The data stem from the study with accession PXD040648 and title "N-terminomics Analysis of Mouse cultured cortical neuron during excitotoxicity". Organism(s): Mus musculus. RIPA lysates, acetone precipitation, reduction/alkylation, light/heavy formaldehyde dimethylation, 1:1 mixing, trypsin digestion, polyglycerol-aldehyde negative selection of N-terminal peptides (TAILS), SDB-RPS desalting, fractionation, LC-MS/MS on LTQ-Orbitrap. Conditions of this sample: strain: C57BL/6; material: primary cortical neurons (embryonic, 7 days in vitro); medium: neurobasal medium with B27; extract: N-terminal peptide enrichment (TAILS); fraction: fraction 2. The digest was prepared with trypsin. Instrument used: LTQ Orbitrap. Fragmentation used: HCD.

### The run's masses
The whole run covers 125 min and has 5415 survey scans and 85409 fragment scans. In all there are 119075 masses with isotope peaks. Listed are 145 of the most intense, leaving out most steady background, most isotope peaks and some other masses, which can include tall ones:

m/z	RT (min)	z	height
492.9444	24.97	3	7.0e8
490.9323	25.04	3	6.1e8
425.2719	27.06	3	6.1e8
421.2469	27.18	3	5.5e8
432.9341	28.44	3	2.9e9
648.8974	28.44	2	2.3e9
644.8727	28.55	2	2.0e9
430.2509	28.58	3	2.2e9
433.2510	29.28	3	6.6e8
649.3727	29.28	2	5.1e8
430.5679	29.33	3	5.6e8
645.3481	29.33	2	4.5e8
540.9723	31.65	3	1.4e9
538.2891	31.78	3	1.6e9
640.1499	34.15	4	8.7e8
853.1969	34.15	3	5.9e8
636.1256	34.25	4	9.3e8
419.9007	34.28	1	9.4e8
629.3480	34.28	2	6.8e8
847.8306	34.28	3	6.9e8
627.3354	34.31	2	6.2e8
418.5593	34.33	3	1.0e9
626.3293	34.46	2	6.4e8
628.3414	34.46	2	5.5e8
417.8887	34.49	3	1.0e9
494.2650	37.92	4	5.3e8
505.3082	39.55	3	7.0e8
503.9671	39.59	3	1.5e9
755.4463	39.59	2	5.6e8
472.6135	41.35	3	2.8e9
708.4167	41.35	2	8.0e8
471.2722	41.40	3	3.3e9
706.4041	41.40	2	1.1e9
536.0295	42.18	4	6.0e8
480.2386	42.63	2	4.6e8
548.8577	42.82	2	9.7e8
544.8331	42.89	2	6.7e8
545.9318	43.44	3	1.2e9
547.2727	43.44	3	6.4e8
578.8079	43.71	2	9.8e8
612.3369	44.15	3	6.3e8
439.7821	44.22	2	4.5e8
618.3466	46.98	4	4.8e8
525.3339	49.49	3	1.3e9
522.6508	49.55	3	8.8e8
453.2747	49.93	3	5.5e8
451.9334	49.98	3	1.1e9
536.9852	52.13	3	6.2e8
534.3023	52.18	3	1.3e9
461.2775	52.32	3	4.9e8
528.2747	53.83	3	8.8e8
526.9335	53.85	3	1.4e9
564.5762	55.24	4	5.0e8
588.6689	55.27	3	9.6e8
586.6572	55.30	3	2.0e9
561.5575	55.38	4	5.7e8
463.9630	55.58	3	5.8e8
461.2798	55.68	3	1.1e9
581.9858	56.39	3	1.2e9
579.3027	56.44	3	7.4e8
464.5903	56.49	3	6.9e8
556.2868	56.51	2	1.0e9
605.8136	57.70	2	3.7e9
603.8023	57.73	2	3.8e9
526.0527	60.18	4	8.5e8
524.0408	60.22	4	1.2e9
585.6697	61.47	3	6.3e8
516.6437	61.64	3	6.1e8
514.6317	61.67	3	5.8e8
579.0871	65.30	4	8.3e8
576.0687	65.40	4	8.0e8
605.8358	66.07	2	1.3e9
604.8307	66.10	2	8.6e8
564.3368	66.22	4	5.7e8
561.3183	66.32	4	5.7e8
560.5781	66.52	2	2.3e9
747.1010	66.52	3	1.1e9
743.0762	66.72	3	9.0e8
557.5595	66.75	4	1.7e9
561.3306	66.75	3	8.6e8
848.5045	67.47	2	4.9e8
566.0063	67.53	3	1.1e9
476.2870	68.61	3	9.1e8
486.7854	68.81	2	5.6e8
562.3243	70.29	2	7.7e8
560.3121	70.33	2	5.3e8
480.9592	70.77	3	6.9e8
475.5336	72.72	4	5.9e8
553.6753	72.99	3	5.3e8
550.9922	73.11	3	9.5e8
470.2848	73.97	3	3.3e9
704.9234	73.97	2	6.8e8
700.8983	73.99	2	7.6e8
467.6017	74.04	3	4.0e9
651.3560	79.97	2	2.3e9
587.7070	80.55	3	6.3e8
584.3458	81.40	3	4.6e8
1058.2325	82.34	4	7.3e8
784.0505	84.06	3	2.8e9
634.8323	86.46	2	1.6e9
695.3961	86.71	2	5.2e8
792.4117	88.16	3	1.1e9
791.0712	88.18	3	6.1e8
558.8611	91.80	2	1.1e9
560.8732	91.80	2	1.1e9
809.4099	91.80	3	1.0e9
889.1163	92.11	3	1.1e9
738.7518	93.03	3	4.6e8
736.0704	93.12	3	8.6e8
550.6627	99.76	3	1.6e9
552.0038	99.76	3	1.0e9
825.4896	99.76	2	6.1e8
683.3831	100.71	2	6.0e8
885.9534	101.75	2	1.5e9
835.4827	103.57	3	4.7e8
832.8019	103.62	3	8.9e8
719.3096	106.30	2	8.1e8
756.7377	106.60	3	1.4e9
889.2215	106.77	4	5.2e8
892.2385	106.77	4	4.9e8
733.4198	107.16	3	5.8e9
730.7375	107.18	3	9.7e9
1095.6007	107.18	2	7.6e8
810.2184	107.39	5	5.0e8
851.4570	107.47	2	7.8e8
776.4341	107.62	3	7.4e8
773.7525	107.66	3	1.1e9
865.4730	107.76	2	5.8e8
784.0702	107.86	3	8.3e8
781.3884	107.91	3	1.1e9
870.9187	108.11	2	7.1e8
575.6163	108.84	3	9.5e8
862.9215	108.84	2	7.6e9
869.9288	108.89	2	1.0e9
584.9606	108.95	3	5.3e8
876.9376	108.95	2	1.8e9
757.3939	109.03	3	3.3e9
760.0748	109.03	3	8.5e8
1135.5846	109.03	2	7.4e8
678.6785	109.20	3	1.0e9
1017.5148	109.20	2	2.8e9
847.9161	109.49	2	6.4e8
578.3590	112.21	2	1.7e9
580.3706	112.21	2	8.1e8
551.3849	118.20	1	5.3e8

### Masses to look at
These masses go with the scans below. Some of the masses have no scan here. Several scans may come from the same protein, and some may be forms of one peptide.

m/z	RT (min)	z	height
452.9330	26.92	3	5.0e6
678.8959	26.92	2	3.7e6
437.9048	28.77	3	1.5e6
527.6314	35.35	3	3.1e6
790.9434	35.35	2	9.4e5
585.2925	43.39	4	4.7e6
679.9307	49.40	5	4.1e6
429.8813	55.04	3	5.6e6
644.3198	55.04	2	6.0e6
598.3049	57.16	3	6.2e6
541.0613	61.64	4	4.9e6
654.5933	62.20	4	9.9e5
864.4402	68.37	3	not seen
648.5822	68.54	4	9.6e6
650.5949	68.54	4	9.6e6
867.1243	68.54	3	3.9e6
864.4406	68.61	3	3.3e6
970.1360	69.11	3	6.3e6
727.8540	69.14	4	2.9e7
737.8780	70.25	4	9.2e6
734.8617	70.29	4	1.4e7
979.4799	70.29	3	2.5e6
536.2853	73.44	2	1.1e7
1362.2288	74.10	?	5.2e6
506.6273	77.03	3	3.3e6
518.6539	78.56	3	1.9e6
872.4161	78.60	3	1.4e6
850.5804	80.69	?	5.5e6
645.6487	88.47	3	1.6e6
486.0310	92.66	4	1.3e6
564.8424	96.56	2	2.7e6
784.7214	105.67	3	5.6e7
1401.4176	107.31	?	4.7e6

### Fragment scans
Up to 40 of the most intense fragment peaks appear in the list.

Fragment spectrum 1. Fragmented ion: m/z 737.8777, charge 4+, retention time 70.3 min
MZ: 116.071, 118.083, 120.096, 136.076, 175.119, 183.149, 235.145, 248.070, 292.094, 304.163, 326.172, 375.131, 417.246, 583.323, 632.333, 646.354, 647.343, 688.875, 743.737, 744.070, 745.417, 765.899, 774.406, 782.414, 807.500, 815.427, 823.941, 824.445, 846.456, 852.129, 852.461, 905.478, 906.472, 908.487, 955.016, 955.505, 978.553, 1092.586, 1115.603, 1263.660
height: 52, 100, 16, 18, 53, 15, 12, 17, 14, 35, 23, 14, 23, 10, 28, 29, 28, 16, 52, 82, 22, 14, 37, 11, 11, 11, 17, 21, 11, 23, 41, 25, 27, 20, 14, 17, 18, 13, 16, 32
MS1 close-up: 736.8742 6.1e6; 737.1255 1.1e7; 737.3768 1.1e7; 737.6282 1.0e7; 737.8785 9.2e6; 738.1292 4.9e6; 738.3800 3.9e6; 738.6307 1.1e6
Peak identities: 175.119 (y_1), 304.163 (y_2), 417.246 (y_3), 647.343 (y_5), 807.500 (y_6), 978.553 (y_8), 1092.586 (y_9), 1263.660 (y_11), 632.333 (y_11 2+), 688.875 (y_12 2+), 774.406 (y_14 2+), 823.941 (y_15 2+), 905.478 (y_16 2+), 955.016 (y_17 2+), 743.737 (y_19 3+), 852.129 (y_22 3+), 765.899 (y_14-NH3 2+), 815.427 (y_15-NH3 2+), 120.096 (a_1), 248.070 (internal-SC(cam)), 326.172 (internal-PLD), 583.323 (internal-C(cam)K(me2+4)VY), 646.354 (internal-PLDC(cam)K(me2+4)), 745.417 (internal-PLDC(cam)K(me2+4)V), 136.076 (Y immonium), 744.070 (y_19 3+ iso1), 824.445 (y_15 2+ iso1), 852.461 (y_22 3+ iso1)
Rank 1: (me2+4)-DSC(cam)PLDC(cam)K(me2+4)VYVGNLGNNGNK(me2+4)TELER, probability 0.90

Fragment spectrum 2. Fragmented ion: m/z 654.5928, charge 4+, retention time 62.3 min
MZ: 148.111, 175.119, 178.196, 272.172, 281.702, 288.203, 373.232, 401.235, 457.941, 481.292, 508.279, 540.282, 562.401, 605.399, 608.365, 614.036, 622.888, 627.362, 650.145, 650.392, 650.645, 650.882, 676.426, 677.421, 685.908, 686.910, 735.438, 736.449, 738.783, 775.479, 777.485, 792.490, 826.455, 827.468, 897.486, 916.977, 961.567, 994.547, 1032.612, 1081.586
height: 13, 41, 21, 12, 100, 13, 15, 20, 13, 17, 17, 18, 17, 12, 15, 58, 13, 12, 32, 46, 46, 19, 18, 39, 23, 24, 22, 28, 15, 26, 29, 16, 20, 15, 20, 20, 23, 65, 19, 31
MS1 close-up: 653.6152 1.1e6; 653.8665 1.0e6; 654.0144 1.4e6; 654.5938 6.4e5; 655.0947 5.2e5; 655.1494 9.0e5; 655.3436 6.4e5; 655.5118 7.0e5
Peak identities: 175.119 (y_1), 288.203 (y_2), 826.455 (y_7), 897.486 (y_8), 994.547 (y_9), 1081.586 (y_10), 605.399 (b_5), 676.426 (b_6), 540.282 (b_10 2+)
Rank 1: (me2+4)-M(ox)K(me2+4)PPAAC(cam)AGDVVDAASPASTVNHLR, probability 0.40

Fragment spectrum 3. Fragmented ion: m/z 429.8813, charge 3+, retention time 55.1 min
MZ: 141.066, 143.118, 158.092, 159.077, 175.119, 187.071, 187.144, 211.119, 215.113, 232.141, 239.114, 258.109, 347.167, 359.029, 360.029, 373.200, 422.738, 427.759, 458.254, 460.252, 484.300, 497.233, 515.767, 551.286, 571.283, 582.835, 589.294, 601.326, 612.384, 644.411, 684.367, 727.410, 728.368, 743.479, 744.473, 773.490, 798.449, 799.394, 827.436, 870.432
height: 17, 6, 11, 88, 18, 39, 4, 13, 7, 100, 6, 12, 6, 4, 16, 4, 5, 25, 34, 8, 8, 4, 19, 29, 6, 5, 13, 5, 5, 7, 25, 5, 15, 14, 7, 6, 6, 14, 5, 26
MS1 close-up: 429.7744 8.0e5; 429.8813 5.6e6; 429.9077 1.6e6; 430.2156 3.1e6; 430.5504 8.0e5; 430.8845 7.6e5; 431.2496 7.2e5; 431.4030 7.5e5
Peak identities: 175.119 (y_1), 232.141 (y_2), 347.167 (y_3), 460.252 (y_4), 589.294 (y_5), 373.200 (y_6 2+), 422.738 (y_7 2+), 458.254 (y_8 2+), 515.767 (y_9 2+), 551.286 (y_10 2+), 187.071 (b_2), 258.109 (b_3), 158.092 (y_1-NH3), 215.113 (y_2-NH3), 571.283 (y_5-H2O), 728.368 (y_6-NH3), 827.436 (y_7-NH3), 159.077 (a_2)
Rank 1: DAADAVRELDGR, probability 0.99

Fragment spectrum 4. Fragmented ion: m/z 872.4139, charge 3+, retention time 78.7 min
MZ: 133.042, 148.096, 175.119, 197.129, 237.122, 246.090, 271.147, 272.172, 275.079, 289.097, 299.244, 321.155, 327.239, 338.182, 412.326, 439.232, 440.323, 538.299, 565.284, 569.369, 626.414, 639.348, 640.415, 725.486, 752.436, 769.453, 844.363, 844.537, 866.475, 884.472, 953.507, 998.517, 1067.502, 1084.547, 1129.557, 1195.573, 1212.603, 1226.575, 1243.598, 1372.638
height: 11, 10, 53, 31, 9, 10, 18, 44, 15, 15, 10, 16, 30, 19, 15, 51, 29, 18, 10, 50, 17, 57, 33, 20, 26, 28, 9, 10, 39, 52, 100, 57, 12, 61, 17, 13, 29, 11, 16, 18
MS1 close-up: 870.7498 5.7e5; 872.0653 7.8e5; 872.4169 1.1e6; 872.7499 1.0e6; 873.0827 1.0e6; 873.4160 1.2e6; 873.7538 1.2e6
Peak identities: 175.119 (y_1), 338.182 (y_2), 439.232 (y_3), 538.299 (y_4), 639.348 (y_5), 752.436 (y_6), 866.475 (y_7), 953.507 (y_8), 1084.547 (y_9), 1212.603 (y_10), 1372.638 (y_11), 327.239 (b_3), 440.323 (b_4), 569.369 (b_5), 769.453 (b_7), 884.472 (b_8), 998.517 (b_9), 1129.557 (b_10), 565.284 (b_10 2+), 1243.598 (b_11), 321.155 (y_2-NH3), 1195.573 (y_10-NH3), 197.129 (b_2-NH3), 1226.575 (b_11-NH3), 299.244 (a_3), 412.326 (a_4), 246.090 (internal-NM), 275.079 (internal-NC(cam)), 289.097 (internal-C(cam)Q), 133.042 (C(cam) immonium)
Rank 1: GK(me2)LIEAEDNMNC(cam)QMSNITVTYR, probability 0.85

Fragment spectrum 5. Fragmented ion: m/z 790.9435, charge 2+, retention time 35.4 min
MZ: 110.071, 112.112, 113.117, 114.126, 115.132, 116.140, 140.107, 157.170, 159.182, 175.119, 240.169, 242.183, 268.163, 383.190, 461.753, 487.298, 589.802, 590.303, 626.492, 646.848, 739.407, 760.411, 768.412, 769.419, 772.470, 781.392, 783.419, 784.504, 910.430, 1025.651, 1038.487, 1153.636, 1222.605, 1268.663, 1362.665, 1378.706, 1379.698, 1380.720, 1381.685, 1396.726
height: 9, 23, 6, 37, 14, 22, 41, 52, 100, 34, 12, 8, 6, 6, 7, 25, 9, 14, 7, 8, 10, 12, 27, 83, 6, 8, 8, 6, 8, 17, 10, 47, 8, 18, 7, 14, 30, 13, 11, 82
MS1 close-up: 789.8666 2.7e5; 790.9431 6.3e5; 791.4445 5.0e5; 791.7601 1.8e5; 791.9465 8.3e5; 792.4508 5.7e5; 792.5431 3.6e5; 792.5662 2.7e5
Peak identities: 175.119 (y_1), 487.298 (y_4), 772.470 (y_6), 1153.636 (y_9), 1268.663 (y_10), 1396.726 (y_11), 1378.706 (y_11-H2O), 1379.698 (y_11-NH3), 157.170 (a_1)
Rank 1: (me2)-K(me2)QDAFYK(me2)EQLAR, probability 0.90

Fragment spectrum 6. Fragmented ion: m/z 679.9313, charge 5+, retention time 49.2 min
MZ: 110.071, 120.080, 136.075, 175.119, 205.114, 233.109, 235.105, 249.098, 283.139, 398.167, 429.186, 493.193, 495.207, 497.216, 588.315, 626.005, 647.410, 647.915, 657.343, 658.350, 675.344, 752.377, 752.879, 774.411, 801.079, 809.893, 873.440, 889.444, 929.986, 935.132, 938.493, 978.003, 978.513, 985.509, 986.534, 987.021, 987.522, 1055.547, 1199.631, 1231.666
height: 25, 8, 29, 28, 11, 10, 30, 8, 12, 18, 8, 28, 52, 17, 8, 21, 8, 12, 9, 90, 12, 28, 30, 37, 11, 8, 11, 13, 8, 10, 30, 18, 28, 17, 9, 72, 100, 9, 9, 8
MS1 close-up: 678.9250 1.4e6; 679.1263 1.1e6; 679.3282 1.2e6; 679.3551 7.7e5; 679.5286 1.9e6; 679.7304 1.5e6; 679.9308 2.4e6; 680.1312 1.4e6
Peak identities: 175.119 (y_1), 588.315 (y_5), 675.344 (y_6), 774.411 (y_7), 889.444 (y_8), 752.377 (y_14 2+), 809.893 (y_15 2+), 938.493 (y_17 2+), 626.005 (y_17 3+), 987.021 (y_18 2+), 658.350 (y_18 3+), 1055.547 (y_19 2+), 801.079 (y_21 3+), 497.216 (b_4), 929.986 (y_17-NH3 2+), 978.003 (y_18-H2O 2+), 978.513 (y_18-NH3 2+), 283.139 (internal-PGQ), 398.167 (internal-DPGQ), 429.186 (internal-YQH), 110.071 (H immonium), 120.080 (F immonium), 136.075 (Y immonium), 752.879 (y_14 2+ iso1), 987.522 (y_18 2+ iso1)
Rank 1: (me2+4)-SDFDPGQDTYQHPPK(me2+4)DSSGQRVDVSPTSQR, probability 0.40

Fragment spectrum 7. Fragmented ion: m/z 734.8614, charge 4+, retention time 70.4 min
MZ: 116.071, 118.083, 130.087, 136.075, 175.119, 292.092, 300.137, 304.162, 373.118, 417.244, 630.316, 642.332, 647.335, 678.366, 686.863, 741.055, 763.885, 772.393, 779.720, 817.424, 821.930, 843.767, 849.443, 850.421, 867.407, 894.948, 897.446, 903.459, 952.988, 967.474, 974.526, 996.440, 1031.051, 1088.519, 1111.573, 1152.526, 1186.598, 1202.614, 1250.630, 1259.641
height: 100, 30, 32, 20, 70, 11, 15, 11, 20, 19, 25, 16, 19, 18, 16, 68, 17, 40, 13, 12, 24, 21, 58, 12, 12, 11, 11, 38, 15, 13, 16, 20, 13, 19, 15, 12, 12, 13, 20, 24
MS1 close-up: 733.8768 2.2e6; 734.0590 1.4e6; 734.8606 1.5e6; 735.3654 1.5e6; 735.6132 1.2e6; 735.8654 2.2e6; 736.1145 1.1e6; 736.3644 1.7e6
Against scan 1, the neutral mass is about 12.07 Da lighter. The peaks in common include that scan's y_1, y_2, y_3 and y_5.
Peak identities: 175.119 (y_1), 304.162 (y_2), 417.244 (y_3), 647.335 (y_5), 974.526 (y_8), 1202.614 (y_10), 1259.641 (y_11), 630.316 (y_11 2+), 686.863 (y_12 2+), 772.393 (y_14 2+), 821.930 (y_15 2+), 903.459 (y_16 2+), 952.988 (y_17 2+), 1031.051 (y_18 2+), 741.055 (y_19 3+), 849.443 (y_22 3+), 763.885 (y_14-NH3 2+), 894.948 (y_16-NH3 2+), 373.118 (b_3-H2O), 116.071 (a_1), 136.075 (Y immonium)
Rank 1: (me2)-DSC(cam)PLDC(cam)K(me2)VYVGNLGNNGNK(me2)TELER, probability 0.90

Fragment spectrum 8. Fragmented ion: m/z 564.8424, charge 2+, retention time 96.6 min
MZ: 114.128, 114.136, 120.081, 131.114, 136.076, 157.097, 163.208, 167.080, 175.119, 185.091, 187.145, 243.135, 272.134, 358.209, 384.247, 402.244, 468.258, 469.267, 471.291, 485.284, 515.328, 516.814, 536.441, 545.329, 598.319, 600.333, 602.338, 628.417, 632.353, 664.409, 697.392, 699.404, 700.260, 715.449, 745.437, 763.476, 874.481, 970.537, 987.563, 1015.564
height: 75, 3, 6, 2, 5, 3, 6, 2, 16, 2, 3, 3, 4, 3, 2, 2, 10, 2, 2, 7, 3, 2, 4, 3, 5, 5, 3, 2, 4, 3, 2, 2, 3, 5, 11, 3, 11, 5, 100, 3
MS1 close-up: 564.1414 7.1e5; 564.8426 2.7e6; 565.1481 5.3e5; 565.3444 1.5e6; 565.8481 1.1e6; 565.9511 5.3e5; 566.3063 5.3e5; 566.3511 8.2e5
Peak identities: 175.119 (y_1), 485.284 (y_4), 632.353 (y_5), 745.437 (y_6), 874.481 (y_7), 987.563 (y_8), 384.247 (b_3), 272.134 (y_2-NH3), 468.258 (y_4-NH3), 970.537 (y_8-NH3), 114.128 (a_1), 243.135 (internal-LE), 120.081 (F immonium)
Rank 1: (me2)-LLELFPVNR, probability 0.90

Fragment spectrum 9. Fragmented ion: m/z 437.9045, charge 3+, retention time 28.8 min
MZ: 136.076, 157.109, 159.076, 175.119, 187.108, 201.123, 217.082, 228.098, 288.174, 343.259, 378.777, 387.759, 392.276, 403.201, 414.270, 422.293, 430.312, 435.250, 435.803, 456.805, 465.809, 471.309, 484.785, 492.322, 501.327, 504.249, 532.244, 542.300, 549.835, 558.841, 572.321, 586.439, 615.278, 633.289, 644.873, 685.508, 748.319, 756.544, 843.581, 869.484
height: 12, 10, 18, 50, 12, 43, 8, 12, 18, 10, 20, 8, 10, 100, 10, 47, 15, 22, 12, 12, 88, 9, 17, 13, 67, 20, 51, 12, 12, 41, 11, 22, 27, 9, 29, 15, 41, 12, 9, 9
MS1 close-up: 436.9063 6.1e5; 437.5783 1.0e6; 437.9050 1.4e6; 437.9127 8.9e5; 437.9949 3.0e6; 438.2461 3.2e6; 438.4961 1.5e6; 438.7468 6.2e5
Peak identities: 175.119 (y_1), 869.484 (y_8), 435.250 (y_8 2+), 484.785 (y_9 2+), 542.300 (y_10 2+), 157.109 (y_1-H2O), 201.123 (a_2)
Rank 1: DLDVGGTHK(me2)SVR, probability 0.35

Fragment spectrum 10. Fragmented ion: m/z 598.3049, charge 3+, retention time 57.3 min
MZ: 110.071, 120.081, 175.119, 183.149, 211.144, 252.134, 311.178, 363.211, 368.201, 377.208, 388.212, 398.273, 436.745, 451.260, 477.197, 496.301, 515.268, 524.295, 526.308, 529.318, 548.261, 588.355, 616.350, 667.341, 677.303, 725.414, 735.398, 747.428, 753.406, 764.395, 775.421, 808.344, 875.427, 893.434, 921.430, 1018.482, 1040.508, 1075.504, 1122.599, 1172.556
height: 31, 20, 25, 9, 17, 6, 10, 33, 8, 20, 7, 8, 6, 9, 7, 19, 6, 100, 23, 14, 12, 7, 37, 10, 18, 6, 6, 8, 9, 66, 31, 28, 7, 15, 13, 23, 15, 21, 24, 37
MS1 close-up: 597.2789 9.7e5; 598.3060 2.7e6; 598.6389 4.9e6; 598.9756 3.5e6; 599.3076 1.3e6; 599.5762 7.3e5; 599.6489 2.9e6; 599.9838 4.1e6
Peak identities: 175.119 (y_1), 667.341 (y_5), 764.395 (y_6), 893.434 (y_7), 1040.508 (y_8), 398.273 (b_4), 529.318 (b_5), 616.350 (b_6), 753.406 (b_7), 377.208 (b_7 2+), 515.268 (b_9 2+), 875.427 (y_7-H2O), 211.144 (b_2-NH3), 735.398 (b_7-H2O), 368.201 (b_7-H2O 2+), 588.355 (a_6), 725.414 (a_7), 477.197 (internal-PSEY), 110.071 (H immonium), 120.081 (F immonium)
Rank 1: AK(me2)VAMSHFEPSEYIR, probability 0.85

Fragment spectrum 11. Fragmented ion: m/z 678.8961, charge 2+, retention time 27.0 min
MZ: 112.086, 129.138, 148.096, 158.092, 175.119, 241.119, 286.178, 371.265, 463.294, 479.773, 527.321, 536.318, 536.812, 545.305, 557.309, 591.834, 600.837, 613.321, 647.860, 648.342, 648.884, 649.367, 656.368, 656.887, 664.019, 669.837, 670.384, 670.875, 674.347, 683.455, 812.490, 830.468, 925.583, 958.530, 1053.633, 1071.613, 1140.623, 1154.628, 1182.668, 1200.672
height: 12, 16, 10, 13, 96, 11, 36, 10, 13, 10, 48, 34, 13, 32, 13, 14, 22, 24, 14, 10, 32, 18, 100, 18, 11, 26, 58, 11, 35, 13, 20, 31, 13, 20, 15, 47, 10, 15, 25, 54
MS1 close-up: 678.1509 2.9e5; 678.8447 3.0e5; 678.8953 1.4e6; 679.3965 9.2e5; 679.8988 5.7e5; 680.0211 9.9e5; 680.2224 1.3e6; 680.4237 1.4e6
Peak identities: 175.119 (y_1), 545.305 (y_4), 674.347 (y_5), 830.468 (y_6), 958.530 (y_7), 479.773 (y_7 2+), 1071.613 (y_8), 536.318 (y_8 2+), 1200.672 (y_9), 600.837 (y_9 2+), 286.178 (b_2), 527.321 (b_4), 683.455 (b_5), 812.490 (b_6), 925.583 (b_7), 463.294 (b_7 2+), 1053.633 (b_8), 1182.668 (b_9), 591.834 (b_9 2+), 158.092 (y_1-NH3), 129.138 (a_1), 371.265 (a_3), 670.384 (precursor-NH3 2+), 112.086 (R-NH3 immonium)
Rank 1: K(me2)ELQK(me2)ELQER, probability 0.75; (me2)-KELQK(me2)ELQER, probability 0.15

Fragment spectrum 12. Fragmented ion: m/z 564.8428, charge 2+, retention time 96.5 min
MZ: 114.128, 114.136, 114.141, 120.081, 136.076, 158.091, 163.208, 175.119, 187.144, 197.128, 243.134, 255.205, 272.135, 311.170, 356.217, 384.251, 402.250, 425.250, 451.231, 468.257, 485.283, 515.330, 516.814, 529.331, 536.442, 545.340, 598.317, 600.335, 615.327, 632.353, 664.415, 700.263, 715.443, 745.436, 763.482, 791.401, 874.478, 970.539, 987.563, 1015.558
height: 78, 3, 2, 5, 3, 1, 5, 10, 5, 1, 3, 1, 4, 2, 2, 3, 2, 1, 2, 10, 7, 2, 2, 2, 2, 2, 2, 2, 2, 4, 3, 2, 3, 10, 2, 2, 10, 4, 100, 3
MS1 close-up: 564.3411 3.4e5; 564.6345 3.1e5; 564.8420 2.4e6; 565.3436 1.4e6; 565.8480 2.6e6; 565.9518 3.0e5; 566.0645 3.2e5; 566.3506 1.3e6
Same precursor as scan 8 and at about the same time. The peaks in common include scan 8's b_3, y_1, y_4, y_5, y_6, y_7 and y_8.
Peak identities: 175.119 (y_1), 485.283 (y_4), 632.353 (y_5), 745.436 (y_6), 874.478 (y_7), 987.563 (y_8), 255.205 (b_2), 384.251 (b_3), 158.091 (y_1-NH3), 272.135 (y_2-NH3), 468.257 (y_4-NH3), 615.327 (y_5-NH3), 970.539 (y_8-NH3), 114.128 (a_1), 197.128 (internal-PV), 243.134 (internal-LE), 311.170 (internal-PVN), 356.217 (internal-LEL), 120.081 (F immonium)
Rank 1: (me2)-LLELFPVNR, probability 0.90

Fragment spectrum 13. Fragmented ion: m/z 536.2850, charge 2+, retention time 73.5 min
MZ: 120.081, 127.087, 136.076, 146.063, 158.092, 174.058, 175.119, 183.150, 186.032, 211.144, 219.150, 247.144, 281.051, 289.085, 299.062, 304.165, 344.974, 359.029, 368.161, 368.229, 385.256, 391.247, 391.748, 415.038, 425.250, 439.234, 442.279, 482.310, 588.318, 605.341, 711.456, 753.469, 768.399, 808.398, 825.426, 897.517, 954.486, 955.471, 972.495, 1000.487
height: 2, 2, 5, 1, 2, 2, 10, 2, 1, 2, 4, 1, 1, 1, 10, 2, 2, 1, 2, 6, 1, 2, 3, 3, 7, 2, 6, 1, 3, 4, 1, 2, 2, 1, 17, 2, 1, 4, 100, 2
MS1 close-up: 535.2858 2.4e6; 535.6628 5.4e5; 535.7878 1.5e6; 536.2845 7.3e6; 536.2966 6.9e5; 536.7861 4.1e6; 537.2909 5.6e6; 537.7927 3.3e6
Peak identities: 175.119 (y_1), 385.256 (y_3), 442.279 (y_4), 605.341 (y_5), 768.399 (y_6), 825.426 (y_7), 972.495 (y_8), 247.144 (b_2), 304.165 (b_3), 158.092 (y_1-NH3), 368.229 (y_3-NH3), 425.250 (y_4-NH3), 588.318 (y_5-NH3), 808.398 (y_7-NH3), 955.471 (y_8-NH3), 219.150 (a_2), 183.150 (internal-PL-CO), 211.144 (internal-PL), 368.161 (internal-FGY), 120.081 (F immonium), 136.076 (Y immonium)
Rank 1: (me2)-AFGYYGPLR, probability 0.90

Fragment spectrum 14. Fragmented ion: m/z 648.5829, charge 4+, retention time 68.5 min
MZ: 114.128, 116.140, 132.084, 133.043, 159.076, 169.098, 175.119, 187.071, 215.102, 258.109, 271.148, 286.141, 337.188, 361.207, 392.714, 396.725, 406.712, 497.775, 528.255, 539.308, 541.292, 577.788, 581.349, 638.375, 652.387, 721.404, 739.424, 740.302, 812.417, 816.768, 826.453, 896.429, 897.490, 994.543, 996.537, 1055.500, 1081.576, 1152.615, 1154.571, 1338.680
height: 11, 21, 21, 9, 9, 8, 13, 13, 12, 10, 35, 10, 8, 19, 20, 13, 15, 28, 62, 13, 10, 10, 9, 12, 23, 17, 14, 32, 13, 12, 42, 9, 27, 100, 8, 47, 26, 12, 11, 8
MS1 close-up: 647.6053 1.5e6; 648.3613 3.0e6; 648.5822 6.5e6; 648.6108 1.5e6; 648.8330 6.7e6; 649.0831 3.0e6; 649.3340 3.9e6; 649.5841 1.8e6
Peak identities: 175.119 (y_1), 539.308 (y_4), 638.375 (y_5), 739.424 (y_6), 826.453 (y_7), 897.490 (y_8), 994.543 (y_9), 497.775 (y_9 2+), 1081.576 (y_10), 541.292 (y_10 2+), 1152.615 (y_11), 1338.680 (y_13), 581.349 (b_5), 652.387 (b_6), 812.417 (b_7), 406.712 (b_7 2+), 1055.500 (b_10), 528.255 (b_10 2+), 1154.571 (b_11), 577.788 (b_11 2+), 361.207 (y_6-H2O 2+), 132.084 (a_1), 159.076 (internal-AS), 169.098 (internal-PA), 187.071 (internal-DA), 215.102 (internal-DV), 258.109 (internal-DAA), 286.141 (internal-VDA), 337.188 (internal-PPAA), 133.043 (C(cam) immonium)
Rank 1: (me2)-MK(me2)PPAAC(cam)AGDVVDAASPASTVNHLR, probability 0.90

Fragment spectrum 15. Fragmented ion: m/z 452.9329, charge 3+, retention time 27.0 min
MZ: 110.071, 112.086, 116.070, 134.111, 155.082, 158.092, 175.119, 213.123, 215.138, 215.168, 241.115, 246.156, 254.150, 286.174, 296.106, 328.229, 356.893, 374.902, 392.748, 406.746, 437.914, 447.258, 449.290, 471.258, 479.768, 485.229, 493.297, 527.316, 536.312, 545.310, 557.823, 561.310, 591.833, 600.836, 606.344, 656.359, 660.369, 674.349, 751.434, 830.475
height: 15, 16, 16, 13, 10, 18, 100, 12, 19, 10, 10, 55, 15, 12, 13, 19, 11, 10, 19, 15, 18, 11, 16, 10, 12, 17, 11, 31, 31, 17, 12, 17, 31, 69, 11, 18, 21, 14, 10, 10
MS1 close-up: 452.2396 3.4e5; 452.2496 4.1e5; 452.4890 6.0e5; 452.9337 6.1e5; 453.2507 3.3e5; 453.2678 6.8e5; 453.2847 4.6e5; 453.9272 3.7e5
Peak identities: 175.119 (y_1), 545.310 (y_4), 674.349 (y_5), 830.475 (y_6), 479.768 (y_7 2+), 536.312 (y_8 2+), 600.836 (y_9 2+), 286.174 (b_2), 527.316 (b_4), 406.746 (b_6 2+), 591.833 (b_9 2+), 158.092 (y_1-NH3), 471.258 (y_7-NH3 2+), 447.258 (precursor-NH3 3+), 112.086 (R-NH3 immonium)
Rank 1: K(me2)ELQK(me2)ELQER, probability 0.80; (me2)-KELQK(me2)ELQER, probability 0.10

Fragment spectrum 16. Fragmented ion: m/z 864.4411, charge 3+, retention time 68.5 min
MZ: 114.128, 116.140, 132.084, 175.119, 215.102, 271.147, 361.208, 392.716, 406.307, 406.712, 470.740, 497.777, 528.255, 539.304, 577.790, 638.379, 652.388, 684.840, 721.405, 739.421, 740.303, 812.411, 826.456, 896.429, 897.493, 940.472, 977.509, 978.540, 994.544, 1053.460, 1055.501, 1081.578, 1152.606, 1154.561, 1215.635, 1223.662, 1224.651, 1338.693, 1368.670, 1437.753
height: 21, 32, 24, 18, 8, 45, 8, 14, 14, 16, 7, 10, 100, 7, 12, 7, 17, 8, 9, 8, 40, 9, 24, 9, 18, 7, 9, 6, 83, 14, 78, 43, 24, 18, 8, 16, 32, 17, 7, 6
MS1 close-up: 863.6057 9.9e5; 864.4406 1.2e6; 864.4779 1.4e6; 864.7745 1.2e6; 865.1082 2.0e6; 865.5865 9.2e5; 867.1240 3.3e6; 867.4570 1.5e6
The same neutral mass as scan 14, in a different charge state and at about the same time. Shared peaks include that scan's y_6, y_7, y_8, y_9, y_9 2+, y_10, y_11 and y_13.
Peak identities: 175.119 (y_1), 539.304 (y_4), 638.379 (y_5), 739.421 (y_6), 826.456 (y_7), 897.493 (y_8), 994.544 (y_9), 497.777 (y_9 2+), 1081.578 (y_10), 1152.606 (y_11), 1223.662 (y_12), 1338.693 (y_13), 1437.753 (y_14), 652.388 (b_6), 812.411 (b_7), 406.712 (b_7 2+), 940.472 (b_9), 470.740 (b_9 2+), 1055.501 (b_10), 528.255 (b_10 2+), 1154.561 (b_11), 577.790 (b_11 2+), 1368.670 (b_13), 684.840 (b_13 2+), 721.405 (y_6-H2O), 361.208 (y_6-H2O 2+), 977.509 (y_9-NH3), 132.084 (a_1), 215.102 (internal-DV)
Rank 1: (me2)-MK(me2)PPAAC(cam)AGDVVDAASPASTVNHLR, probability 0.90

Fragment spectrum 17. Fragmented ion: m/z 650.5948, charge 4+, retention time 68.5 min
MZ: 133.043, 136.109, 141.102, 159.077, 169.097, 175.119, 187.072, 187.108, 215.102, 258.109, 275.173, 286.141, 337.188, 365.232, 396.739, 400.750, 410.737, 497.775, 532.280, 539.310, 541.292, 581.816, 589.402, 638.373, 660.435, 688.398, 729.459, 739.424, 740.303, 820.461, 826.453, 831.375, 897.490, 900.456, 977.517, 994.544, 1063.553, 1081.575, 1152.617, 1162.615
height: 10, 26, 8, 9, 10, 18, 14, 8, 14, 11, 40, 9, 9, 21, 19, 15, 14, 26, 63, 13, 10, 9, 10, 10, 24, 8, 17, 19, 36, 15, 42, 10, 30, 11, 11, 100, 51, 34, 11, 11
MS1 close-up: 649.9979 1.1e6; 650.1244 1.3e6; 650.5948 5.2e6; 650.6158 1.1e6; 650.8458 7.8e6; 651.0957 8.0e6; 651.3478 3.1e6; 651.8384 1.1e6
Relative to scan 14, this peptide measures about 8.05 Da heavier. The peaks in common include that scan's y_6, y_7, y_8, y_9, y_9 2+, y_10, y_10 2+ and y_11. Shifted by that mass, divided by the ion's charge: that scan's b_5 to 589.402, b_6 to 660.435, b_7 to 820.461, b_7 2+ to 410.737, b_10 to 1063.553.
Peak identities: 175.119 (y_1), 539.310 (y_4), 638.373 (y_5), 739.424 (y_6), 826.453 (y_7), 897.490 (y_8), 994.544 (y_9), 497.775 (y_9 2+), 1081.575 (y_10), 541.292 (y_10 2+), 1152.617 (y_11), 589.402 (b_5), 660.435 (b_6), 820.461 (b_7), 410.737 (b_7 2+), 1063.553 (b_10), 532.280 (b_10 2+), 1162.615 (b_11), 581.816 (b_11 2+), 977.517 (y_9-NH3), 136.109 (a_1), 141.102 (internal-PA-CO), 159.077 (internal-AS), 169.097 (internal-PA), 187.072 (internal-DA), 187.108 (internal-DV-CO), 215.102 (internal-DV), 258.109 (internal-DAA), 286.141 (internal-VDA), 337.188 (internal-PPAA), 133.043 (C(cam) immonium)
Rank 1: (me2+4)-MK(me2+4)PPAAC(cam)AGDVVDAASPASTVNHLR, probability 0.90

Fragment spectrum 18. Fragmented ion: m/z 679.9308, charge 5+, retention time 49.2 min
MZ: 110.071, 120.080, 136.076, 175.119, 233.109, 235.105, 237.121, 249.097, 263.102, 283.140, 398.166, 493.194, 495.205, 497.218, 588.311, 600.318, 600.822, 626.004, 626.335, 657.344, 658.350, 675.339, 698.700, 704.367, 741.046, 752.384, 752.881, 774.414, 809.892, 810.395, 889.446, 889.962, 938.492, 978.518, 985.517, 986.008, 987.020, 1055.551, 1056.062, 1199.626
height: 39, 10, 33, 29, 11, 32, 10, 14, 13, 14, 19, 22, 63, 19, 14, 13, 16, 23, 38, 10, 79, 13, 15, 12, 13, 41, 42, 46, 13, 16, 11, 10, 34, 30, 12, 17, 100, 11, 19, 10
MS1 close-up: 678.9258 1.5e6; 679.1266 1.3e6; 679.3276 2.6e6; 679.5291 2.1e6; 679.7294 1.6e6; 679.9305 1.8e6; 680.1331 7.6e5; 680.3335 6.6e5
Peak identities: 175.119 (y_1), 588.311 (y_5), 675.339 (y_6), 774.414 (y_7), 889.446 (y_8), 752.384 (y_14 2+), 809.892 (y_15 2+), 889.962 (y_16 2+), 938.492 (y_17 2+), 626.004 (y_17 3+), 987.020 (y_18 2+), 658.350 (y_18 3+), 1055.551 (y_19 2+), 497.218 (b_4), 657.344 (y_6-H2O), 978.518 (y_18-NH3 2+), 263.102 (internal-DF), 283.140 (internal-PGQ), 398.166 (internal-DPGQ), 110.071 (H immonium), 120.080 (F immonium), 136.076 (Y immonium), 626.335 (y_17 3+ iso1), 752.881 (y_14 2+ iso1), 810.395 (y_15 2+ iso1), 1056.062 (y_19 2+ iso1)
Rank 1: (me2+4)-SDFDPGQDTYQHPPK(me2+4)DSSGQRVDVSPTSQR, probability 0.40

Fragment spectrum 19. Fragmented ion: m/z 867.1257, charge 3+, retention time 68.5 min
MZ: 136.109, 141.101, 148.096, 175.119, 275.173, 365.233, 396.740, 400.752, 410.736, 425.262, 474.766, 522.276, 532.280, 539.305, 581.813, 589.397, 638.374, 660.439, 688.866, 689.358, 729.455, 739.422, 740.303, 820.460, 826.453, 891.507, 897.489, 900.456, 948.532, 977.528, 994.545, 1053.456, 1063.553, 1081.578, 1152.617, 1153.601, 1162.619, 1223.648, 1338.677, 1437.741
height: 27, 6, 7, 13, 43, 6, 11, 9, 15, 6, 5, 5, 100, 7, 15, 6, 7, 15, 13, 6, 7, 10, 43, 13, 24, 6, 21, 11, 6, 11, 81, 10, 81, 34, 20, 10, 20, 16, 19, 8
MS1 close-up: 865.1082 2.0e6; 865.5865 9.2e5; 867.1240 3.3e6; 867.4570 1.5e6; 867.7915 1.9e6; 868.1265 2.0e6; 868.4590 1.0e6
The same neutral mass as scan 17, at another charge and at about the same time. The peaks in common include scan 17's y_4, y_5, y_6, y_7, y_8, y_9, y_10 and y_11.
Peak identities: 175.119 (y_1), 425.262 (y_3), 539.305 (y_4), 638.374 (y_5), 739.422 (y_6), 826.453 (y_7), 897.489 (y_8), 994.545 (y_9), 1081.578 (y_10), 1152.617 (y_11), 1223.648 (y_12), 1338.677 (y_13), 1437.741 (y_14), 589.397 (b_5), 660.439 (b_6), 820.460 (b_7), 410.736 (b_7 2+), 891.507 (b_8), 948.532 (b_9), 474.766 (b_9 2+), 1063.553 (b_10), 532.280 (b_10 2+), 1162.619 (b_11), 581.813 (b_11 2+), 688.866 (b_13 2+), 522.276 (y_4-NH3), 136.109 (a_1)
Rank 1: (me2+4)-MK(me2+4)PPAAC(cam)AGDVVDAASPASTVNHLR, probability 0.90

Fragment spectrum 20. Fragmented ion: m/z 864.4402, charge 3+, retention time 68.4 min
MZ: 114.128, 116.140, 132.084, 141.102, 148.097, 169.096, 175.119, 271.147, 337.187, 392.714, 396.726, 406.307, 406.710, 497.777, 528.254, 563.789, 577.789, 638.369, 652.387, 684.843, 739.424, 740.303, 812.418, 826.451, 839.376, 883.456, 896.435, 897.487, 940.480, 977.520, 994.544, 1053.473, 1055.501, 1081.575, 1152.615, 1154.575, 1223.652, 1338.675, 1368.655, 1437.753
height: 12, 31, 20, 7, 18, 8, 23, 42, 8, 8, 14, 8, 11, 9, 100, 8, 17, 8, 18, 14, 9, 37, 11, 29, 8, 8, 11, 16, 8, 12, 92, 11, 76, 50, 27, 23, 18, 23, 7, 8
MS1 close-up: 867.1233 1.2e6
Same precursor as scan 16 and at about the same time. Shared peaks include that scan's y_8, y_9, y_9 2+, y_10, y_11, y_12, y_13 and y_14.
Peak identities: 175.119 (y_1), 638.369 (y_5), 739.424 (y_6), 826.451 (y_7), 897.487 (y_8), 994.544 (y_9), 497.777 (y_9 2+), 1081.575 (y_10), 1152.615 (y_11), 1223.652 (y_12), 1338.675 (y_13), 1437.753 (y_14), 652.387 (b_6), 812.418 (b_7), 406.710 (b_7 2+), 883.456 (b_8), 940.480 (b_9), 1055.501 (b_10), 528.254 (b_10 2+), 1154.575 (b_11), 577.789 (b_11 2+), 1368.655 (b_13), 684.843 (b_13 2+), 977.520 (y_9-NH3), 132.084 (a_1), 141.102 (internal-PA-CO), 169.096 (internal-PA), 337.187 (internal-PPAA)
Rank 1: (me2)-MK(me2)PPAAC(cam)AGDVVDAASPASTVNHLR, probability 0.90

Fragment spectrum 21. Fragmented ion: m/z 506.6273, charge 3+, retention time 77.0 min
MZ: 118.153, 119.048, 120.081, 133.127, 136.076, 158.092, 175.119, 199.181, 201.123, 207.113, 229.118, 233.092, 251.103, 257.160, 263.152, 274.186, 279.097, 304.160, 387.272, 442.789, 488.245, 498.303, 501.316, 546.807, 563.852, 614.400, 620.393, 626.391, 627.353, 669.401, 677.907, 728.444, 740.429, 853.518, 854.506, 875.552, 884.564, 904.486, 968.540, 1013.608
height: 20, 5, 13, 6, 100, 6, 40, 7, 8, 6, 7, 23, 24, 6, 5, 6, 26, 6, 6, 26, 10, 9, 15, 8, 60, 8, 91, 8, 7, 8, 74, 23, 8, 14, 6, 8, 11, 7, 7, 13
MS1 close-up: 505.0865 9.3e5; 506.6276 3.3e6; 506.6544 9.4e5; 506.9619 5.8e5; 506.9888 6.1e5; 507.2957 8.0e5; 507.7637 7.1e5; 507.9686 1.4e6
Peak identities: 175.119 (y_1), 274.186 (y_2), 387.272 (y_3), 501.316 (y_4), 614.400 (y_5), 728.444 (y_6), 884.564 (y_7), 442.789 (y_7 2+), 1013.608 (y_8), 563.852 (y_9 2+), 620.393 (y_10 2+), 677.907 (y_11 2+), 279.097 (b_2), 904.486 (b_7), 158.092 (y_1-NH3), 257.160 (y_2-NH3), 498.303 (y_8-H2O 2+), 669.401 (y_11-NH3 2+), 251.103 (a_2), 201.123 (internal-DL-CO), 229.118 (internal-DL), 136.076 (Y immonium)
Rank 1: YDLLEK(me2)NINIVR, probability 0.90

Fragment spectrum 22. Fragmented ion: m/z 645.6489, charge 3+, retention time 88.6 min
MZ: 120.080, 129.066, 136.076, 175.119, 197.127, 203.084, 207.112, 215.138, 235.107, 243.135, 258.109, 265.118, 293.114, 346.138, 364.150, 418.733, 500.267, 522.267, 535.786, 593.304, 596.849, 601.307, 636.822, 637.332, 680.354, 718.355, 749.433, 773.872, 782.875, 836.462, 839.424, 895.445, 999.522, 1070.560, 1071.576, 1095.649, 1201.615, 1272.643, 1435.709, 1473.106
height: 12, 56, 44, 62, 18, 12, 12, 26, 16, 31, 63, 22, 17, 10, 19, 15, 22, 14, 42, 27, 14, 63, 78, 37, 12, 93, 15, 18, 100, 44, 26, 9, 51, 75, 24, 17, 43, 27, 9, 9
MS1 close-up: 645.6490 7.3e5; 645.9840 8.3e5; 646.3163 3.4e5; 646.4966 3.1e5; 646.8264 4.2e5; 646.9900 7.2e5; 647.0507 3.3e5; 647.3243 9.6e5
Peak identities: 175.119 (y_1), 522.267 (y_4), 593.304 (y_5), 749.433 (y_6), 836.462 (y_7), 418.733 (y_7 2+), 999.522 (y_8), 500.267 (y_8 2+), 1070.560 (y_9), 535.786 (y_9 2+), 1201.615 (y_10), 601.307 (y_10 2+), 1272.643 (y_11), 636.822 (y_11 2+), 1435.709 (y_12), 718.355 (y_12 2+), 782.875 (y_13 2+), 839.424 (y_14 2+), 129.066 (b_2), 258.109 (b_3), 773.872 (y_13-H2O 2+), 203.084 (internal-AM), 207.112 (internal-YA-CO), 215.138 (internal-EI-CO), 235.107 (internal-YA), 243.135 (internal-EI), 265.118 (internal-EY-CO), 293.114 (internal-EY), 346.138 (internal-EYA-H2O), 364.150 (internal-EYA), 120.080 (F immonium), 136.076 (Y immonium)
Rank 1: GAEIEYAMAYSK(me2)AAFER, probability 0.90

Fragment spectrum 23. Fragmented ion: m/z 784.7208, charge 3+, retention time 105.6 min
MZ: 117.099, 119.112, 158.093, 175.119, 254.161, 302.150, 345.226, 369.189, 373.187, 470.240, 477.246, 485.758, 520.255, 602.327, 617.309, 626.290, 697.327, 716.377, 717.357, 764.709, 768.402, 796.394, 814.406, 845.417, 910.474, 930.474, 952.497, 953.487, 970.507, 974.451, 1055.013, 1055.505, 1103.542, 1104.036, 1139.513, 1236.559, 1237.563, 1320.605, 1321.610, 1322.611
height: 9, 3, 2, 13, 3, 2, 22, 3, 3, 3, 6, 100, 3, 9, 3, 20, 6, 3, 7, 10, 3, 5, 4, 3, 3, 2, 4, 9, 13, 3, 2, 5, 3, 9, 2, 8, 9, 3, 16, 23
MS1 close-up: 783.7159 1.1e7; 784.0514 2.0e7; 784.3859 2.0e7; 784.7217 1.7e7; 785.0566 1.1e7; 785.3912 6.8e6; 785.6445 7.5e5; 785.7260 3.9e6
Peak identities: 175.119 (y_1), 345.226 (y_3), 602.327 (y_6), 717.357 (y_7), 970.507 (y_9), 485.758 (y_9 2+), 1055.013 (y_19 2+), 1103.542 (y_20 2+), 158.093 (y_1-NH3), 952.497 (y_9-H2O), 953.487 (y_9-NH3), 477.246 (y_9-NH3 2+), 119.112 (a_1), 254.161 (internal-PR), 302.150 (internal-PGF), 369.189 (internal-DPR), 373.187 (internal-PGFA), 470.240 (internal-PPGFA), 520.255 (internal-PGFAF), 617.309 (internal-PPGFAF), 626.290 (internal-PRDAAD)
Rank 1: (me2+4)-NPPGFAFVEFEDPRDAADAVR, probability 0.40

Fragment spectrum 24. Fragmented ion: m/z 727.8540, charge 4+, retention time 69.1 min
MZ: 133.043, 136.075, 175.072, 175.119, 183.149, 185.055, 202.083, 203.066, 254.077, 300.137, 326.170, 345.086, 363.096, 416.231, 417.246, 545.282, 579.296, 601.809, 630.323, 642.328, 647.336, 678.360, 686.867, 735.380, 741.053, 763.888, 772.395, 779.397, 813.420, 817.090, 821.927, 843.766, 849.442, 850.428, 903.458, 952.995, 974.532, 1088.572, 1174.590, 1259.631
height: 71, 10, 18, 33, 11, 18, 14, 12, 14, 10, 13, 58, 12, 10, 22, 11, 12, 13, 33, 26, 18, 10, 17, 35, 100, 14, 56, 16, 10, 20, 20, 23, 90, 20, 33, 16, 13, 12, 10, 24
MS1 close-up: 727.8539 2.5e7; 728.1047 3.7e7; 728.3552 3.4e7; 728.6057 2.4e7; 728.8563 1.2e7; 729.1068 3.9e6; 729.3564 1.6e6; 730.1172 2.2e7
Against scan 7, the neutral mass is about 28.03 Da lighter. Shared peaks include that scan's y_11 2+, y_12 2+, y_14 2+, y_15 2+, y_16 2+, y_17 2+, y_19 3+ and y_22 3+.
Peak identities: 175.119 (y_1), 417.246 (y_3), 647.336 (y_5), 974.532 (y_8), 1088.572 (y_9), 601.809 (y_10 2+), 1259.631 (y_11), 630.323 (y_11 2+), 686.867 (y_12 2+), 772.395 (y_14 2+), 821.927 (y_15 2+), 903.458 (y_16 2+), 952.995 (y_17 2+), 741.053 (y_19 3+), 779.397 (y_20 3+), 817.090 (y_21 3+), 849.442 (y_22 3+), 203.066 (b_2), 363.096 (b_3), 678.360 (y_12-NH3 2+), 735.380 (y_13-NH3 2+), 763.888 (y_14-NH3 2+), 813.420 (y_15-NH3 2+), 185.055 (b_2-H2O), 345.086 (b_3-H2O), 175.072 (a_2), 326.170 (internal-PLD), 416.231 (internal-C(cam)K(me2)V), 579.296 (internal-C(cam)K(me2)VY), 642.328 (internal-PLDC(cam)K(me2)), 133.043 (C(cam) immonium), 136.075 (Y immonium)
Rank 1: DSC(cam)PLDC(cam)K(me2)VYVGNLGNNGNK(me2)TELER, probability 0.85

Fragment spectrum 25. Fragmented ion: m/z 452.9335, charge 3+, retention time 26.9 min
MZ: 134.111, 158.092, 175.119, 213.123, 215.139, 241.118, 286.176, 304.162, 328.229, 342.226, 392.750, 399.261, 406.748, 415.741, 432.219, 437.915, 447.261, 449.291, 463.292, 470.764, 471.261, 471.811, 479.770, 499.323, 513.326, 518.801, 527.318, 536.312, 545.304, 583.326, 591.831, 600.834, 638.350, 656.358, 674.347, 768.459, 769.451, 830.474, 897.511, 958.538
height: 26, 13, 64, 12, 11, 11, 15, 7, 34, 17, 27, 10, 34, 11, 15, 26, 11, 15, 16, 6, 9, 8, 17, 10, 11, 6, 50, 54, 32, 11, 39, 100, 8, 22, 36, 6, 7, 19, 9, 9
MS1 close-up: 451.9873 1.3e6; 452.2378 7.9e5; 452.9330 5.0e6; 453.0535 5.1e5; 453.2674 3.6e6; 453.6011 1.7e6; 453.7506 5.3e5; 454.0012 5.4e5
Peak identities: 175.119 (y_1), 304.162 (y_2), 432.219 (y_3), 545.304 (y_4), 674.347 (y_5), 830.474 (y_6), 415.741 (y_6 2+), 958.538 (y_7), 479.770 (y_7 2+), 536.312 (y_8 2+), 600.834 (y_9 2+), 286.176 (b_2), 399.261 (b_3), 527.318 (b_4), 342.226 (b_5 2+), 406.748 (b_6 2+), 463.292 (b_7 2+), 158.092 (y_1-NH3), 470.764 (y_7-H2O 2+), 471.261 (y_7-NH3 2+), 518.801 (b_8-NH3 2+), 583.326 (b_9-NH3 2+), 499.323 (a_4), 447.261 (precursor-NH3 3+)
Rank 1: K(me2)ELQK(me2)ELQER, probability 0.75; (me2)-KELQK(me2)ELQER, probability 0.15

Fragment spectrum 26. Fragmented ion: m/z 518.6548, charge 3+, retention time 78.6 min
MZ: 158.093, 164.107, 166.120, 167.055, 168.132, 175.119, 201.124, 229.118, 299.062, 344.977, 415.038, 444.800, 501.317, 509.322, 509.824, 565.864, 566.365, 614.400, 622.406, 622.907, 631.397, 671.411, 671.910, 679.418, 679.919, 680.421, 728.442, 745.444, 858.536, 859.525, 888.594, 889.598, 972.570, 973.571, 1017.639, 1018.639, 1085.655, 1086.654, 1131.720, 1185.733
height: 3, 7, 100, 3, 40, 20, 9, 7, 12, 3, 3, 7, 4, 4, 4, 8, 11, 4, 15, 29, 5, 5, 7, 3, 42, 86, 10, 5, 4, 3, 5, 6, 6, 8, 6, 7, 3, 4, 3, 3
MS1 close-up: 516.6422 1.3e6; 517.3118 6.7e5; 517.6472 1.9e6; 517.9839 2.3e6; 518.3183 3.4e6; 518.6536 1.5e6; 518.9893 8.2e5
Relative to scan 21, the neutral mass is about 36.08 Da heavier. The peaks in common include that scan's y_1, y_4, y_5 and y_6.
Peak identities: 175.119 (y_1), 501.317 (y_4), 614.400 (y_5), 728.442 (y_6), 888.594 (y_7), 444.800 (y_7 2+), 1017.639 (y_8), 509.322 (y_8 2+), 565.864 (y_9 2+), 622.406 (y_10 2+), 679.919 (y_11 2+), 158.093 (y_1-NH3), 671.411 (y_11-NH3 2+), 168.132 (a_1), 509.824 (y_8 2+ iso1), 566.365 (y_9 2+ iso1), 671.910 (y_11-NH3 2+ iso1), 889.598 (y_7 iso1), 1018.639 (y_8 iso1)
Rank 1: (me2+4)-YDLLEK(me2+4)NINIVR, probability 0.90

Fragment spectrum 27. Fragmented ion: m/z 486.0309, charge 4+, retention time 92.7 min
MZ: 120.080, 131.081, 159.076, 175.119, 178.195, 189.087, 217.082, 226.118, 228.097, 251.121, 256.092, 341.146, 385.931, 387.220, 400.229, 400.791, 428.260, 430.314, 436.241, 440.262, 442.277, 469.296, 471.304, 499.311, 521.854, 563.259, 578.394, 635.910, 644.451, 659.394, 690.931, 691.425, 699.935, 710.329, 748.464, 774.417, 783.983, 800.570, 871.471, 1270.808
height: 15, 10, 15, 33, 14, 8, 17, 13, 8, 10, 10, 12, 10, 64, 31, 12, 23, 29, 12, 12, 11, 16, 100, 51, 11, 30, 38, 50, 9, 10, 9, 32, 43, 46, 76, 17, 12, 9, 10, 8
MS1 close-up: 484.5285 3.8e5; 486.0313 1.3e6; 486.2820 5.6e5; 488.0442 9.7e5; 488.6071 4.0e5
Peak identities: 175.119 (y_1), 644.451 (y_5), 800.570 (y_6), 400.791 (y_6 2+), 521.854 (y_8 2+), 578.394 (y_9 2+), 385.931 (y_9 3+), 1270.808 (y_10), 635.910 (y_10 2+), 699.935 (y_11 2+), 748.464 (y_12 2+), 499.311 (y_12 3+), 783.983 (y_13 2+), 159.076 (b_2), 690.931 (y_11-H2O 2+), 691.425 (y_11-NH3 2+), 228.097 (b_3-H2O), 131.081 (a_2), 189.087 (internal-SE-CO), 217.082 (internal-SE), 226.118 (internal-PQ), 341.146 (internal-PQD)
Rank 1: TGSEAPQDLLEK(me2)LIK(me2)SR, probability 0.90

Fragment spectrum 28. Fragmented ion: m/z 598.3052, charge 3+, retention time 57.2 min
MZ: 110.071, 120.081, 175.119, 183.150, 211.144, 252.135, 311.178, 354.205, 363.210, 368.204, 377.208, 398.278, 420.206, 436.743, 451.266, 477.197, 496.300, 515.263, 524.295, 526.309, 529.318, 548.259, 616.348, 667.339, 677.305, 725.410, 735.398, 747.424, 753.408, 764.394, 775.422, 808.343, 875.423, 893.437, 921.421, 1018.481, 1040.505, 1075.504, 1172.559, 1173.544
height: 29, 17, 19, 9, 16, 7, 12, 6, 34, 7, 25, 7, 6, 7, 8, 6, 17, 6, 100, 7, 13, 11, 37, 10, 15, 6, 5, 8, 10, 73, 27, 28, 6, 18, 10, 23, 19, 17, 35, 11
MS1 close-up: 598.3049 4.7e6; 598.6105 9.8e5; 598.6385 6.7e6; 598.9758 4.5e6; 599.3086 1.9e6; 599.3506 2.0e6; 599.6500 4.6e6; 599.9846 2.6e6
Same precursor as scan 10 and at about the same time. Recurring here: that scan's b_7, b_7 2+, b_9 2+, y_1, y_5, y_6, y_7 and y_8.
Peak identities: 175.119 (y_1), 451.266 (y_3), 667.339 (y_5), 764.394 (y_6), 893.437 (y_7), 1040.505 (y_8), 398.278 (b_4), 529.318 (b_5), 616.348 (b_6), 753.408 (b_7), 377.208 (b_7 2+), 515.263 (b_9 2+), 875.423 (y_7-H2O), 211.144 (b_2-NH3), 735.398 (b_7-H2O), 368.204 (b_7-H2O 2+), 725.410 (a_7), 477.197 (internal-PSEY), 110.071 (H immonium), 120.081 (F immonium)
Rank 1: AK(me2)VAMSHFEPSEYIR, probability 0.85

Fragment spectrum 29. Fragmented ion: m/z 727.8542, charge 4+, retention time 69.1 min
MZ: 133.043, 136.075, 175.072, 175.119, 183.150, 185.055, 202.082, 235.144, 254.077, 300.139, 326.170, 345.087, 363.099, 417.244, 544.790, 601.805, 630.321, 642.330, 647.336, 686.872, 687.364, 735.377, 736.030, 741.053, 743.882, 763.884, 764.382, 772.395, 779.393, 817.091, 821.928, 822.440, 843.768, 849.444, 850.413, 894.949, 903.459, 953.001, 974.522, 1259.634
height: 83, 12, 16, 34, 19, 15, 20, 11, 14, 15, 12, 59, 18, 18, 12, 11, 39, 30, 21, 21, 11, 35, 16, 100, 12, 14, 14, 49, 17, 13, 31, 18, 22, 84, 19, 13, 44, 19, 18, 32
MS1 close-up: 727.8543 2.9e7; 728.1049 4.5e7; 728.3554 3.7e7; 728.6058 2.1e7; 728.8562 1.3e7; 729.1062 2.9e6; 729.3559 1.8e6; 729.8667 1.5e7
The same precursor as scan 24 and at about the same time. Recurring here: that scan's y_14 2+, y_15 2+, y_16 2+, y_17 2+, y_19 3+, y_20 3+, y_21 3+ and y_22 3+.
Peak identities: 175.119 (y_1), 417.244 (y_3), 647.336 (y_5), 974.522 (y_8), 544.790 (y_9 2+), 601.805 (y_10 2+), 1259.634 (y_11), 630.321 (y_11 2+), 686.872 (y_12 2+), 743.882 (y_13 2+), 772.395 (y_14 2+), 821.928 (y_15 2+), 903.459 (y_16 2+), 953.001 (y_17 2+), 741.053 (y_19 3+), 779.393 (y_20 3+), 817.091 (y_21 3+), 849.444 (y_22 3+), 363.099 (b_3), 735.377 (y_13-NH3 2+), 763.884 (y_14-NH3 2+), 894.949 (y_16-NH3 2+), 185.055 (b_2-H2O), 345.087 (b_3-H2O), 175.072 (a_2), 326.170 (internal-PLD), 642.330 (internal-PLDC(cam)K(me2)), 133.043 (C(cam) immonium), 136.075 (Y immonium), 764.382 (y_14-NH3 2+ iso1)
Rank 1: DSC(cam)PLDC(cam)K(me2)VYVGNLGNNGNK(me2)TELER, probability 0.85

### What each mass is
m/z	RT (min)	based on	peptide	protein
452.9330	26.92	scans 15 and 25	K(me2)ELQK(me2)ELQER (site uncertain)	Bzw2
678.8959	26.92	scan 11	K(me2)ELQK(me2)ELQER (site uncertain)	Bzw2
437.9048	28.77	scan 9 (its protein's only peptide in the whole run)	DLDVGGTHK(me2)SVR (only a guess)	Dnajb2, if the peptide is right (rests on one peptide)
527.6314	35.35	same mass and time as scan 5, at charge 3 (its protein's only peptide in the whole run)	(me2)-K(me2)QDAFYK(me2)EQLAR	Chchd3 (rests on one peptide)
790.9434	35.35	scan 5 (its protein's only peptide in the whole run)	(me2)-K(me2)QDAFYK(me2)EQLAR	Chchd3 (rests on one peptide)
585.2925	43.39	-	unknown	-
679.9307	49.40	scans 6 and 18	(me2+4)-SDFDPGQDTYQHPPK(me2+4)DSSGQRVDVSPTSQR (only a guess)	Aco2, if the peptide is right
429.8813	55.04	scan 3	DAADAVRELDGR	Srsf3
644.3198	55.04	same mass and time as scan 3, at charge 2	DAADAVRELDGR	Srsf3
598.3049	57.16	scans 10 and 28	AK(me2)VAMSHFEPSEYIR	Aco2
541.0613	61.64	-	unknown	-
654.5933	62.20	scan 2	(me2+4)-M(ox)K(me2+4)PPAAC(cam)AGDVVDAASPASTVNHLR (only a guess)	Thop1, if the peptide is right
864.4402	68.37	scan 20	(me2)-MK(me2)PPAAC(cam)AGDVVDAASPASTVNHLR	Thop1
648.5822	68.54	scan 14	(me2)-MK(me2)PPAAC(cam)AGDVVDAASPASTVNHLR	Thop1
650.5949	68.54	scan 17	(me2+4)-MK(me2+4)PPAAC(cam)AGDVVDAASPASTVNHLR	Thop1
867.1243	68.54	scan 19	(me2+4)-MK(me2+4)PPAAC(cam)AGDVVDAASPASTVNHLR	Thop1
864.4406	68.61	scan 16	(me2)-MK(me2)PPAAC(cam)AGDVVDAASPASTVNHLR	Thop1
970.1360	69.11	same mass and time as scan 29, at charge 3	DSC(cam)PLDC(cam)K(me2)VYVGNLGNNGNK(me2)TELER	Srsf3
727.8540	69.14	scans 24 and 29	DSC(cam)PLDC(cam)K(me2)VYVGNLGNNGNK(me2)TELER	Srsf3
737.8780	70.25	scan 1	(me2+4)-DSC(cam)PLDC(cam)K(me2+4)VYVGNLGNNGNK(me2+4)TELER	Srsf3
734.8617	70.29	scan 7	(me2)-DSC(cam)PLDC(cam)K(me2)VYVGNLGNNGNK(me2)TELER	Srsf3
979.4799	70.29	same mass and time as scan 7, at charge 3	(me2)-DSC(cam)PLDC(cam)K(me2)VYVGNLGNNGNK(me2)TELER	Srsf3
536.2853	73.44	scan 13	(me2)-AFGYYGPLR	Srsf3
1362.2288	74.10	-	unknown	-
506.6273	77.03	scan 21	YDLLEK(me2)NINIVR	Aco2
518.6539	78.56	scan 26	(me2+4)-YDLLEK(me2+4)NINIVR	Aco2
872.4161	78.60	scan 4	GK(me2)LIEAEDNMNC(cam)QMSNITVTYR	Snrpd3
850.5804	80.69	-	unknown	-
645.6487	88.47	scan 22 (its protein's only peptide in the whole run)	GAEIEYAMAYSK(me2)AAFER	Mydgf (rests on one peptide)
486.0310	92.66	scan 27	TGSEAPQDLLEK(me2)LIK(me2)SR	Thop1
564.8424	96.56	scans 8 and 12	(me2)-LLELFPVNR	Bzw2
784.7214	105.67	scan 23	(me2+4)-NPPGFAFVEFEDPRDAADAVR (only a guess)	Srsf3, if the peptide is right
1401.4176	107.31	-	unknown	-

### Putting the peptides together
- Scans 1, 3, 7, 13, 24 and 29: 3 peptides of Serine/arginine-rich splicing factor 3 (Srsf3, P84104). These scans cover residues 4-37 and 58-69 of its 164 residues. Scan 23 may belong here too.
- Scans 8, 11, 12, 15 and 25: 2 peptides of eIF5-mimic protein 1 (Bzw2, Q91VK1). These scans cover residues 216-224 and 256-265 of its 419 residues.
- Scans 10, 21, 26 and 28: 2 peptides of Aconitate hydratase, mitochondrial (Aco2, Q99KI0). These scans cover residues 30-56 of its 780 residues. Scans 6 and 18 may belong here too.
- Scans 14, 16, 17, 19, 20 and 27: 2 peptides of Thimet oligopeptidase (Thop1, Q8C1A5). These scans cover residues 1-25 and 527-543 of its 687 residues. Scan 2 may belong here too.